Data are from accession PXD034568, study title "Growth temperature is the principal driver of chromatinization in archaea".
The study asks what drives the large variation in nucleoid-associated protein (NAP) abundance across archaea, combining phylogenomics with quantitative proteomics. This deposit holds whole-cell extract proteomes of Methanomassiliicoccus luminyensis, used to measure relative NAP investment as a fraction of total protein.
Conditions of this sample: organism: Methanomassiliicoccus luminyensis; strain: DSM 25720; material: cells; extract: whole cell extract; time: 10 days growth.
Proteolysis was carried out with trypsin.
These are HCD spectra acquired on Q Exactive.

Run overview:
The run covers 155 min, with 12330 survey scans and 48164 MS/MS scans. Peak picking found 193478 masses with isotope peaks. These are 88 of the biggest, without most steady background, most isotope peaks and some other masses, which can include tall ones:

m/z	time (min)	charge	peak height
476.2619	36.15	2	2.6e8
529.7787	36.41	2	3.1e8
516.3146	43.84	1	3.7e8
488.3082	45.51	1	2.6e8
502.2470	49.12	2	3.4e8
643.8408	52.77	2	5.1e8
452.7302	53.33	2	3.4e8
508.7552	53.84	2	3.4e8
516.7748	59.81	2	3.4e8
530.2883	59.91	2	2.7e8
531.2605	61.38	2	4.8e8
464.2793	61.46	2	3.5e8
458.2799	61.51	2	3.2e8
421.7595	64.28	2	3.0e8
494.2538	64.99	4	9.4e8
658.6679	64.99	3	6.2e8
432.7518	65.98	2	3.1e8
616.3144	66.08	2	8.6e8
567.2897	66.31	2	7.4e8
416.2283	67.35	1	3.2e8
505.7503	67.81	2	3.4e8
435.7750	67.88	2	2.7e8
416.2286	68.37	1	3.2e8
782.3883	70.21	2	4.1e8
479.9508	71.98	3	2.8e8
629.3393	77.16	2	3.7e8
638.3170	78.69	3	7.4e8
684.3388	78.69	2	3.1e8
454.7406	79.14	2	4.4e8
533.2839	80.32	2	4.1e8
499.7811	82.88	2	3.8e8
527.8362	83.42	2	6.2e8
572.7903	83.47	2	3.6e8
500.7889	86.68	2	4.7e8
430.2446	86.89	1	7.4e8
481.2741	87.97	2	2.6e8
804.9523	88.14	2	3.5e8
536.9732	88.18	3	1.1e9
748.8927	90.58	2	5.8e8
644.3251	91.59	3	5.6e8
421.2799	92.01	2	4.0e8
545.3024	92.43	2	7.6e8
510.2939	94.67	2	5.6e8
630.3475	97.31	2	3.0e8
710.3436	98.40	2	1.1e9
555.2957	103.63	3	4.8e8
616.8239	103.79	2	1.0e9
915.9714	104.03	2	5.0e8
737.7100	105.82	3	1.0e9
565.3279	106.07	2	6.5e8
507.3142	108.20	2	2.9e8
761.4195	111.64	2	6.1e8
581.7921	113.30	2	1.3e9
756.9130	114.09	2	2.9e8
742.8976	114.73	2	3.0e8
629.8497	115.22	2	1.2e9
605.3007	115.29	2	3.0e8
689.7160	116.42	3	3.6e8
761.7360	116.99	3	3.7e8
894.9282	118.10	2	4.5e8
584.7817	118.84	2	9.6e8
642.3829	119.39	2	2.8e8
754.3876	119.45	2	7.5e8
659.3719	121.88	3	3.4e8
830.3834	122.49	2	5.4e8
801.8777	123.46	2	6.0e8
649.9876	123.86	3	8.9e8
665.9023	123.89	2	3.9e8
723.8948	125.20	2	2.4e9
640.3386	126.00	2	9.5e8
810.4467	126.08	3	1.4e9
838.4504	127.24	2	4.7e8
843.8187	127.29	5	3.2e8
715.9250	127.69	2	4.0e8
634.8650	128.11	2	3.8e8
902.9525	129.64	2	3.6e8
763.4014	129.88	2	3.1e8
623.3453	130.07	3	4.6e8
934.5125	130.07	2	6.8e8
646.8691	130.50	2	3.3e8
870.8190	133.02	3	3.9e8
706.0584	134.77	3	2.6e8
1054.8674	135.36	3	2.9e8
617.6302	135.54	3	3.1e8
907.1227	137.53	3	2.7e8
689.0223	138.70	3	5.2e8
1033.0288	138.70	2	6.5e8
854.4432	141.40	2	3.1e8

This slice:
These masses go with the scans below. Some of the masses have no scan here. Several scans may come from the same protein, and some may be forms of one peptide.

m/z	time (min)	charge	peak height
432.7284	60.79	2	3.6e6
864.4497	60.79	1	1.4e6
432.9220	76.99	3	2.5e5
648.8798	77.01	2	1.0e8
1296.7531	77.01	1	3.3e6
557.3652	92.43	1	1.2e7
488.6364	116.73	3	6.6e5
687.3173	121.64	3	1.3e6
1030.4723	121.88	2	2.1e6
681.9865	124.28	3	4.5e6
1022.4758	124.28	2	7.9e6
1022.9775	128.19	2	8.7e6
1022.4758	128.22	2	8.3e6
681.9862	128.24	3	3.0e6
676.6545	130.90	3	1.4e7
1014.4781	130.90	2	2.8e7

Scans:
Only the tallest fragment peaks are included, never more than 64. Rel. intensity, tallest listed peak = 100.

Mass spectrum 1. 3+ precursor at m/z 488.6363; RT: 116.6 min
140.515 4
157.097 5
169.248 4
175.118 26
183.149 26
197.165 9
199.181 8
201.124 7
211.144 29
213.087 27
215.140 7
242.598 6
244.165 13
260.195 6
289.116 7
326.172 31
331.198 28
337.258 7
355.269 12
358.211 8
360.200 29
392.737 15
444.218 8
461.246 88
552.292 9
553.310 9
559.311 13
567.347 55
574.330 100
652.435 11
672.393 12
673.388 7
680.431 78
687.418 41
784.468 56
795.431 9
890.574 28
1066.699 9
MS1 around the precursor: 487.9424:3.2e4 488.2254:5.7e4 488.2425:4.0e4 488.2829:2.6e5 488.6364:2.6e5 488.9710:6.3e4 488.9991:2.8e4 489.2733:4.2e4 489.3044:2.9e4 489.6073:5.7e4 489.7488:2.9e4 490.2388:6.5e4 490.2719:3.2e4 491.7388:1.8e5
Peptide: KLLPDIPLITGQR, 0.99
Peak identities: y1 (175.118), internal LP-CO (183.149), internal LP (211.144), internal PD (213.087), internal IT (215.140), internal LPD (326.172), b3-H2O (337.258), b3 (355.269), y3 (360.200), y7 2+ (392.737), y4-NH3 (444.218), y4 (461.246), b5 (567.347), y5 (574.330), a6 (652.435), b6 (680.431), y6 (687.418), y7 (784.468), b8 (890.574)

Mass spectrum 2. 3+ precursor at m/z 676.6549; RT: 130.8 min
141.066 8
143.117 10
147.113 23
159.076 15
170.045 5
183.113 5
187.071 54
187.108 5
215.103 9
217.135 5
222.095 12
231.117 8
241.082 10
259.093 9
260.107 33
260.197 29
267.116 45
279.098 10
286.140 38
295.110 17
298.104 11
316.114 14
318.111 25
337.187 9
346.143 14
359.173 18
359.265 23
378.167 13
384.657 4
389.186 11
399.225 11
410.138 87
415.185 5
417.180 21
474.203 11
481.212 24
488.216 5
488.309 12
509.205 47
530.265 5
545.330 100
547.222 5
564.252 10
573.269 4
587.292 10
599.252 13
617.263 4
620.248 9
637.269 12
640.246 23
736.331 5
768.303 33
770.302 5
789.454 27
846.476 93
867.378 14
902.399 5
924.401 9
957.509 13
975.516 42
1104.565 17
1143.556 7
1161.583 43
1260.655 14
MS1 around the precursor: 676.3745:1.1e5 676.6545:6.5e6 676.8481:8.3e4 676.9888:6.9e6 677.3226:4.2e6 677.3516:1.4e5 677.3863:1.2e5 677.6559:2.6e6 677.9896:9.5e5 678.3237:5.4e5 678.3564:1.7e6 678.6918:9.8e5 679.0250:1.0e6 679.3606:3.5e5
Peptide: MYDVMQVGEEGLMGEVIK, 0.99
Peak identities: y1 (147.113), internal GE-CO (159.076), internal GE (187.071), internal DV-CO (187.108), internal DV (215.103), internal VM (231.117), internal EE-H2O (241.082), internal EE (259.093), internal MQ (260.107), y2 (260.197), a2 (267.116), internal YD (279.098), internal VGE (286.140), b2 (295.110), internal GEE-H2O (298.104), internal GEE (316.114), internal MGE (318.111), internal DVM (346.143), internal VMQ (359.173), y3 (359.265), internal YDV (378.167), internal GEVI (399.225), b3 (410.138), internal VGEE (415.185), internal MGEV (417.180), internal DVMQ (474.203), a4 (481.212), y4 (488.309), b4 (509.205), y5 (545.330), b5 (640.246), b6 (768.303), y7 (789.454), y8 (846.476), b7 (867.378), b8 (924.401), y9-H2O (957.509), y9 (975.516), y10 (1104.565), y11 (1161.583), y12 (1260.655)

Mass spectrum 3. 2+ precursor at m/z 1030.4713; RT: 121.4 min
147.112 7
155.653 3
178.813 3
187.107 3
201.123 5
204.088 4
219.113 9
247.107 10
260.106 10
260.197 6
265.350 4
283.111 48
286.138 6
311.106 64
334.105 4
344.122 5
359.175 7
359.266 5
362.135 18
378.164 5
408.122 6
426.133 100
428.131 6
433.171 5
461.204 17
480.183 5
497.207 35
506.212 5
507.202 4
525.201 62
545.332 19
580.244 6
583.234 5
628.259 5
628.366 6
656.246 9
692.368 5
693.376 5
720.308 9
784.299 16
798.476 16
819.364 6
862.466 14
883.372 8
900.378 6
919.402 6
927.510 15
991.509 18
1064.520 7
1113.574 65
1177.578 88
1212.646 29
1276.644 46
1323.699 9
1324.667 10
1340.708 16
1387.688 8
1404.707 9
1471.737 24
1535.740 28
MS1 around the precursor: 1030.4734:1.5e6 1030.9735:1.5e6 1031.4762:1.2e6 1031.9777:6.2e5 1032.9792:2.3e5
Compared with scan 2, this peptide measures about 31.99 Da heavier. Recurring here: scan 2's y1, y2, y3 and y5.
Peptide: M[+15.9949]YDVMQVGEEGLM[+15.9949]GEVIK, 0.99
Peak identities: y1 (147.112), b2-CH4SO (247.107), internal MQ (260.106), y2 (260.197), a2 (283.111), internal VGE (286.138), b2 (311.106), internal M[+15.9949]GE (334.105), internal VMQ (359.175), y3 (359.266), b3-CH4SO (362.135), internal YDV (378.164), b3-H2O (408.122), b3 (426.133), b4-CH4SO (461.204), a4 (497.207), b4 (525.201), y5 (545.332), y6-CH4SO (628.366), b5 (656.246), y6 (692.368), b6 (784.299), y8-CH4SO (798.476), b7-CH4SO (819.364), y8 (862.466), b7 (883.372), y9-CH4SO (927.510), y9 (991.509), y11-CH4SO (1113.574), y11 (1177.578), y12-CH4SO (1212.646), y12 (1276.644), y13-CH4SO (1340.708), y13-NH3 (1387.688), y13 (1404.707), y14-CH4SO (1471.737), y14 (1535.740)

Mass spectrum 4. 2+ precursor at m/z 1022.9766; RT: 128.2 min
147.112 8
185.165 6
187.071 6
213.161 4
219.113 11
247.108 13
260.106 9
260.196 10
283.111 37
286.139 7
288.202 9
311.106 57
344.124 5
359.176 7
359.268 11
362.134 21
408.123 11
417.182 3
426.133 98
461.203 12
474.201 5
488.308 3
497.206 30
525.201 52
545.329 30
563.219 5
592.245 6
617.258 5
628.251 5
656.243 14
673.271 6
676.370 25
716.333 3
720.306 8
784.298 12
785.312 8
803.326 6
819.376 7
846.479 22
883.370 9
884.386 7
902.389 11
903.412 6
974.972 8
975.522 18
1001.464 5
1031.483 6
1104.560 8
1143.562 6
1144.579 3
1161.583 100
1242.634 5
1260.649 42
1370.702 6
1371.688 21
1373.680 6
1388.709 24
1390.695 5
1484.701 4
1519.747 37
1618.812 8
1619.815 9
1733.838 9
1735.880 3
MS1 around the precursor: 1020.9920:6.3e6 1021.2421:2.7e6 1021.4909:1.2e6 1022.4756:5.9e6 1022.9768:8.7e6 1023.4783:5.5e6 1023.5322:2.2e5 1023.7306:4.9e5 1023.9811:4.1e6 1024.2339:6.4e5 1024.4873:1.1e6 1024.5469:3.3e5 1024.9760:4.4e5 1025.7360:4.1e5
Peptide: M[+15.9949]YDVMQVGEEGLMGEVIK isolated at M+1, 0.99
Peak identities: y1 (147.112), internal VI-CO (185.165), internal GE (187.071), internal VI (213.161), b2-CH4SO (247.108), internal MQ (260.106), y2 (260.196), a2 (283.111), internal VGE (286.139), b2 (311.106), internal VMQ (359.176), y3 (359.268), b3-CH4SO (362.134), b3-H2O (408.123), internal MGEV (417.182), b3 (426.133), b4-CH4SO (461.203), internal DVMQ (474.201), y4 (488.308), a4 (497.206), b4 (525.201), y5 (545.329), b5-CH4SO (592.245), a5 (628.251), b5 (656.243), y6 (676.370), b6-CH4SO (720.306), b6 (784.298), b7-CH4SO (819.376), y8 (846.479), b7 (883.370), y9 (975.522), y10 (1104.560), y11-H2O (1143.562), y11 (1161.583), y12-H2O (1242.634), y12 (1260.649), y13-H2O (1370.702), y13-NH3 (1371.688), y13 (1388.709), y14 (1519.747), y15 (1618.812), y15 13C (1619.815), y16 (1733.838)

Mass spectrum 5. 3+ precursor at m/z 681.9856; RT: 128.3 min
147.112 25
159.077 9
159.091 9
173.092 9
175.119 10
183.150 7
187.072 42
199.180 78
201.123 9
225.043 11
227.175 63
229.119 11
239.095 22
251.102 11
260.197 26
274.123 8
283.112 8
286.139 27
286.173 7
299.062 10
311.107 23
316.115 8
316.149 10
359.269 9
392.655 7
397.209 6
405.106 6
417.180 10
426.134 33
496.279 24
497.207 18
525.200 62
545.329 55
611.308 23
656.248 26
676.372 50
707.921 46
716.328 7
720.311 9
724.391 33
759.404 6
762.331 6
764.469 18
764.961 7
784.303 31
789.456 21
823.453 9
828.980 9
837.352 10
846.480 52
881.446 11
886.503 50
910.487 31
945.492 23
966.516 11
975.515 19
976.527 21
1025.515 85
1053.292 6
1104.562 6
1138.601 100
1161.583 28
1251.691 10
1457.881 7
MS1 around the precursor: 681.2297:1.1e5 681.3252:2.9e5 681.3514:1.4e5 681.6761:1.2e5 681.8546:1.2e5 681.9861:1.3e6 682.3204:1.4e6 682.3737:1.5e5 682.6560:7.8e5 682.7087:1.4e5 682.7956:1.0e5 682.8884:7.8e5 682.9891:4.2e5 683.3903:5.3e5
Relative to scan 3, the neutral mass is about 15.99 Da lighter. Shared peaks include that scan's b3, b4, b5, b6, y1, y2, y3 and y5. Shifted by that mass: that scan's y6 to 676.372, y8 to 846.480, y9 to 975.515, y11 to 1161.583.
Peptide: M[+15.9949]YDVMQVGEEGLMGEVIK, 0.99
Peak identities: y1 (147.112), y2 (260.197), a2 (283.112), internal VGE (286.139), b2 (311.107), internal GEE (316.115), y3 (359.269), internal MGEV (417.180), b3 (426.134), a4 (497.207), b4 (525.200), y5 (545.329), b5 (656.248), y6 (676.372), b6 (784.303), y7 (789.456), y8 (846.480), y9 (975.515), y9 13C (976.527), y10 (1104.562), y11 (1161.583)

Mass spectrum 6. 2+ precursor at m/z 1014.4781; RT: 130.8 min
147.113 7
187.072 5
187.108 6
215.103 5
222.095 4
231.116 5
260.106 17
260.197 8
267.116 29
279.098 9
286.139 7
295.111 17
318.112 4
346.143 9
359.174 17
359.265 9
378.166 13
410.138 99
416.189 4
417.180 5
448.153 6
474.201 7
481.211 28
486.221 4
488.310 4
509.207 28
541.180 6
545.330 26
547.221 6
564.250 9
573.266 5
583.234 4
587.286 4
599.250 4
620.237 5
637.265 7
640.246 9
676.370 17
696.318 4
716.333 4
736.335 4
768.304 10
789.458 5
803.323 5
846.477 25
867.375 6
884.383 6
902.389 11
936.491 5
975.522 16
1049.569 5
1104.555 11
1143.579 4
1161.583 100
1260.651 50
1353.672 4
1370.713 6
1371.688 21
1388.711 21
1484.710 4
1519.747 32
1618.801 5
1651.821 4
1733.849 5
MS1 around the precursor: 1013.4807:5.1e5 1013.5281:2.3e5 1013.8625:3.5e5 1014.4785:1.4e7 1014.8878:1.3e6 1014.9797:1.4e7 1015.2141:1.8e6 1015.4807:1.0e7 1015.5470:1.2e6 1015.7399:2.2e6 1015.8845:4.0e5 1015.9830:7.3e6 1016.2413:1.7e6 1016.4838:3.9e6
The same neutral mass as scan 2, at another charge and at about the same time. Shared peaks include scan 2's y4, y5, y7, y8, y9, y10, y11 and y12.
Peptide: MYDVMQVGEEGLMGEVIK, 0.99
Peak identities: y1 (147.113), internal GE (187.072), internal DV-CO (187.108), internal DV (215.103), internal VM (231.116), internal MQ (260.106), y2 (260.197), a2 (267.116), internal YD (279.098), internal VGE (286.139), b2 (295.111), internal MGE (318.112), internal DVM (346.143), internal VMQ (359.174), y3 (359.265), internal YDV (378.166), b3 (410.138), internal MGEV (417.180), internal DVMQ (474.201), a4 (481.211), y4 (488.310), b4 (509.207), y5 (545.330), b5 (640.246), y6 (676.370), b6 (768.304), y7 (789.458), y8 (846.477), b7 (867.375), y9 (975.522), y10 (1104.555), y11-H2O (1143.579), y11 (1161.583), y12 (1260.651), y13-NH3 (1371.688), y13 (1388.711), y14 (1519.747), y16 (1733.849)

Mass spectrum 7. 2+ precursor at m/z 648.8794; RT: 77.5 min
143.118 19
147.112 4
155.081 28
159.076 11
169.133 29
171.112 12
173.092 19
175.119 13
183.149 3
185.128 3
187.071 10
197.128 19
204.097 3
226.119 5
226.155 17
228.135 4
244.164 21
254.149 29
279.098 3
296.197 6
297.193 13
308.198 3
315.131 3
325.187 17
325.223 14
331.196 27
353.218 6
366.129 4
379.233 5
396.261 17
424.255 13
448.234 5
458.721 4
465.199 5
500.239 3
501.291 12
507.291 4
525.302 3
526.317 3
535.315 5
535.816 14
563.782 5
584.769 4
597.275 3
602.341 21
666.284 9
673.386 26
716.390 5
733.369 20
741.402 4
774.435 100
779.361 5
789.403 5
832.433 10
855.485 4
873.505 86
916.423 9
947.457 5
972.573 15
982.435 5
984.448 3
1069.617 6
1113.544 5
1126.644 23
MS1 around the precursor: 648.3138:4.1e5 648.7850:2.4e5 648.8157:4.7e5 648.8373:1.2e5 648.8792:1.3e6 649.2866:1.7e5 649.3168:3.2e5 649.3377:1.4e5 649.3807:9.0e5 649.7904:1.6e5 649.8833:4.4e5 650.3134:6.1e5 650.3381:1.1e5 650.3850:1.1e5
Peptide: VAGPVVTATGISPK, 0.99
Peak identities: a2 (143.118), y1 (147.112), internal GP (155.081), internal TG (159.076), internal PV-CO (169.133), b2 (171.112), internal TA (173.092), internal PV (197.128), internal AGP (226.119), y2-H2O (226.155), b3 (228.135), y2 (244.164), internal GPV (254.149), internal PVV (296.197), a4 (297.193), b4 (325.187), y3 (331.196), internal GPVV (353.218), a5 (396.261), b5 (424.255), y11-H2O 2+ (526.317), y11 2+ (535.315), y6 (602.341), y7 (673.386), y8 (774.435), y9-H2O (855.485), y9 (873.505), y10 (972.573), y11 (1069.617), y12 (1126.644)

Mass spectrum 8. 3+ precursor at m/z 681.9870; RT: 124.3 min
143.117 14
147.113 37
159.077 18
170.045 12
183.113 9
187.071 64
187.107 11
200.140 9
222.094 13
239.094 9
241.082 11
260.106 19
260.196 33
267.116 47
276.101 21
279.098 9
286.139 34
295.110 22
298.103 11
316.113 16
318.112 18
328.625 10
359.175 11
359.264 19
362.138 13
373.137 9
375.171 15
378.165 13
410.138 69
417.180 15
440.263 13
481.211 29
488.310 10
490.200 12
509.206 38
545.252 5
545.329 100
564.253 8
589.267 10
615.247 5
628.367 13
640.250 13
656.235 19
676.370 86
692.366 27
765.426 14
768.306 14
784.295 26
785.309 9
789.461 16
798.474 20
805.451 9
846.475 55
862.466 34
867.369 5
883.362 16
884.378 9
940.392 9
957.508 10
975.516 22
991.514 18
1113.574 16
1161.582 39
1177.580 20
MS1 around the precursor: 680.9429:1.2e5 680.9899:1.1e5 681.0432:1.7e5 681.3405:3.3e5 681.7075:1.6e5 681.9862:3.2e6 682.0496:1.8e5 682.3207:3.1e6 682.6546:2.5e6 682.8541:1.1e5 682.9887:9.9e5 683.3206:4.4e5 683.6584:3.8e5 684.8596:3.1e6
The same precursor as scan 5, but 4 min earlier. A modification may sit on another residue here, which would move the fragments between the two sites. Shared peaks include that scan's y2, y3, y5, y6, y7, y8, y9 and y11.
Peptide: MYDVM[+15.9949]QVGEEGLMGEVIK, 0.99
Peak identities: y1 (147.113), internal GE-CO (159.077), internal GE (187.071), y2 (260.196), a2 (267.116), internal M[+15.9949]Q (276.101), internal YD (279.098), internal VGE (286.139), b2 (295.110), internal GEE-H2O (298.103), internal GEE (316.113), internal MGE (318.112), internal GLMG (359.175), y3 (359.264), internal DVM[+15.9949] (362.138), internal GEEG (373.137), internal VM[+15.9949]Q (375.171), internal YDV (378.165), b3 (410.138), internal MGEV (417.180), a4 (481.211), y4 (488.310), b4 (509.206), y5 (545.329), b5 (656.235), y6 (676.370), b6 (784.295), y7 (789.461), y8 (846.475), b7 (883.362), b8 (940.392), y9-H2O (957.508), y9 (975.516), y11 (1161.582)

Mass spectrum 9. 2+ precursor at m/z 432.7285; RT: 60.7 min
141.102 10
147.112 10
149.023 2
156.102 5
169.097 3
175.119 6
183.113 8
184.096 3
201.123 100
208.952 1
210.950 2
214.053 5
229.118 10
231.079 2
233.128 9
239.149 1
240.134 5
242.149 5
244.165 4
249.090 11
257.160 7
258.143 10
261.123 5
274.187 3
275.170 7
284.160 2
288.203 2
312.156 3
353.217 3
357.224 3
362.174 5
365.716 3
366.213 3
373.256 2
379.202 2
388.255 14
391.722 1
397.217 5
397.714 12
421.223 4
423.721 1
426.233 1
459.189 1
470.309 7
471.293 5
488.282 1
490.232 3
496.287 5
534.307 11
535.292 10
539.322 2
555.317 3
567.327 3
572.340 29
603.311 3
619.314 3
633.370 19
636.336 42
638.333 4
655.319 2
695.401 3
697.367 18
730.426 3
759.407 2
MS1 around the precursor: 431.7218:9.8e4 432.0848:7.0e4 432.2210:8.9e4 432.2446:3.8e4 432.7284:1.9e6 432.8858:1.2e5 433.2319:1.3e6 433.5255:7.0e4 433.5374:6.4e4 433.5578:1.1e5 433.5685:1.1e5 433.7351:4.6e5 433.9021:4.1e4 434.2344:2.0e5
Peptide: DITM[+15.9949]LQK, 0.99
Peak identities: y1 (147.112), a2 (201.123), b2 (229.118), internal TM[+15.9949]-H2O (231.079), internal LQ (242.149), internal TM[+15.9949] (249.090), y2-H2O (257.160), y2-NH3 (258.143), y2 (275.170), b3-H2O (312.156), internal ITM[+15.9949] (362.174), y6-H2O 2+ (366.213), y3 (388.255), p-H2O 2+ (423.721), b4-H2O (459.189), y4-CH4SO (471.293), internal TM[+15.9949]LQ (490.232), y4 (535.292), y5-CH4SO (572.340), y5-NH3 (619.314), y5 (636.336)

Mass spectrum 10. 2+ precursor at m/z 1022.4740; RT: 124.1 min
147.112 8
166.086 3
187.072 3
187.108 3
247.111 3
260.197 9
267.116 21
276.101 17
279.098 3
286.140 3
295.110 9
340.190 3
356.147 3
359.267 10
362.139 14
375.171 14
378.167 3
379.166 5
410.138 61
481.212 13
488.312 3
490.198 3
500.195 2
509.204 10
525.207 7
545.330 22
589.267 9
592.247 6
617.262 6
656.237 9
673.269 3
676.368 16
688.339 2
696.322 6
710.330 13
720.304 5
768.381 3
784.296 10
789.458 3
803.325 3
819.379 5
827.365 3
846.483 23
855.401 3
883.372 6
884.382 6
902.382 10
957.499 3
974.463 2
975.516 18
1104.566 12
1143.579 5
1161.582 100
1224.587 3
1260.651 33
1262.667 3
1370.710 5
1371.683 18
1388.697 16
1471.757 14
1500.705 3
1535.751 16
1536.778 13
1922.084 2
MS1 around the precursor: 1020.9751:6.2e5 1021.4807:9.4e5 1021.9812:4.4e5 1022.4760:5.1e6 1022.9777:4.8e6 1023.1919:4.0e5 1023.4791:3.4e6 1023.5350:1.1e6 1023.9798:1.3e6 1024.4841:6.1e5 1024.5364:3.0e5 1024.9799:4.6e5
Same neutral mass as scan 5, at another charge, but 4 min earlier. A modification may sit on another residue here, which would move the fragments between the two sites. The peaks in common include that scan's y3, y5, y6, y7, y8, y9, y10 and y11.
Peptide: MYDVM[+15.9949]QVGEEGLMGEVIK, 0.99
Peak identities: y1 (147.112), internal GE (187.072), internal VM[+15.9949] (247.111), y2 (260.197), a2 (267.116), internal M[+15.9949]Q (276.101), internal YD (279.098), internal VGE (286.140), b2 (295.110), y3 (359.267), internal DVM[+15.9949] (362.139), internal VM[+15.9949]Q (375.171), internal YDV (378.167), b3 (410.138), a4 (481.212), y4 (488.312), internal DVM[+15.9949]Q (490.198), b4 (509.204), y5 (545.330), b5-CH4SO (592.247), b5 (656.237), y6 (676.368), b6-CH4SO (720.304), y14 2+ (768.381), b6 (784.296), y7 (789.458), y8 (846.483), b7 (883.372), b7 13C (884.382), y9-H2O (957.499), y9 (975.516), y10 (1104.566), y11-H2O (1143.579), y11 (1161.582), y12 (1260.651), y13-H2O (1370.710), y13-NH3 (1371.683), y13 (1388.697), y14-CH4SO (1471.757), y14 (1535.751)

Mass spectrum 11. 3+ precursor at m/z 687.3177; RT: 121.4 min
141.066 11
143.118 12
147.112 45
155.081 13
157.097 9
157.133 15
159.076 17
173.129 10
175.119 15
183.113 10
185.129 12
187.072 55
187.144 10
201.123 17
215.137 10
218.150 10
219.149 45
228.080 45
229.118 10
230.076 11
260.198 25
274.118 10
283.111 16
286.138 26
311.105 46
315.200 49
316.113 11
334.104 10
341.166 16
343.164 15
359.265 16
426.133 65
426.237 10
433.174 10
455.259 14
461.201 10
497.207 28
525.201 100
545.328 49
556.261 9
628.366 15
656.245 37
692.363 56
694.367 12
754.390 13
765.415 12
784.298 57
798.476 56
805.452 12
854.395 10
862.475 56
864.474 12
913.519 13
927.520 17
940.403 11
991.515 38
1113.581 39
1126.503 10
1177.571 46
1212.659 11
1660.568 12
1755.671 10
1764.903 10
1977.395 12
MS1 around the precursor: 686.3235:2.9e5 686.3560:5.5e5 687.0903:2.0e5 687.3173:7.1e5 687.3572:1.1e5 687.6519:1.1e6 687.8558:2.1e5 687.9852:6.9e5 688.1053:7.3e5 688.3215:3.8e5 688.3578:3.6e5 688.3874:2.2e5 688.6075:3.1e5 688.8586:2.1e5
The same neutral mass as scan 3, at another charge and at about the same time. The peaks in common include that scan's y1, y2, y3, y5, y6, y8, y9 and y11.
Peptide: M[+15.9949]YDVMQVGEEGLM[+15.9949]GEVIK, 0.99
Peak identities: y1 (147.112), internal VG (157.097), internal GE-CO (159.076), internal GE (187.072), internal EV-CO (201.123), internal EV (229.118), y2 (260.198), a2 (283.111), internal VGE (286.138), b2 (311.105), internal GEE (316.113), internal M[+15.9949]GE (334.104), y3 (359.265), b3 (426.133), internal M[+15.9949]GEV (433.174), b4-CH4SO (461.201), a4 (497.207), b4 (525.201), y5 (545.328), y6-CH4SO (628.366), b5 (656.245), y6 (692.363), b6 (784.298), y8-CH4SO (798.476), y7 (805.452), y8 (862.475), y9-CH4SO (927.520), b8 (940.403), y9 (991.515), y11-CH4SO (1113.581), y11 (1177.571)

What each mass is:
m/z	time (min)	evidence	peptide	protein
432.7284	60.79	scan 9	DITM[+15.9949]LQK	atpA
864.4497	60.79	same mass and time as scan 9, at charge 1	DITM[+15.9949]LQK	atpA
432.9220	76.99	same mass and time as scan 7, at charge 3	VAGPVVTATGISPK	atpA
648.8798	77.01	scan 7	VAGPVVTATGISPK	atpA
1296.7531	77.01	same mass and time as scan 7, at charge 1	VAGPVVTATGISPK	atpA
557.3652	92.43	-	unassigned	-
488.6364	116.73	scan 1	KLLPDIPLITGQR	atpA
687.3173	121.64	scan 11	M[+15.9949]YDVMQVGEEGLM[+15.9949]GEVIK	atpA
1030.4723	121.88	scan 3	M[+15.9949]YDVMQVGEEGLM[+15.9949]GEVIK	atpA
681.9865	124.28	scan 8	MYDVM[+15.9949]QVGEEGLMGEVIK	atpA
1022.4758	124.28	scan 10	MYDVM[+15.9949]QVGEEGLMGEVIK	atpA
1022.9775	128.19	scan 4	M[+15.9949]YDVMQVGEEGLMGEVIK isolated at M+1	atpA
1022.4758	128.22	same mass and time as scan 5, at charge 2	M[+15.9949]YDVMQVGEEGLMGEVIK	atpA
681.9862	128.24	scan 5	M[+15.9949]YDVMQVGEEGLMGEVIK	atpA
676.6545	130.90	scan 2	MYDVMQVGEEGLMGEVIK	atpA
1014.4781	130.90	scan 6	MYDVMQVGEEGLMGEVIK	atpA

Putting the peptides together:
- Scans 1, 2, 3, 4, 5, 6, 7, 8, 9, 10 and 11: 4 peptides of A-type ATP synthase subunit A (atpA, R9T7U9, Methanomassiliicoccus intestinalis). These scans cover residues 12-43, 180-186 and 198-210 of its 579 residues.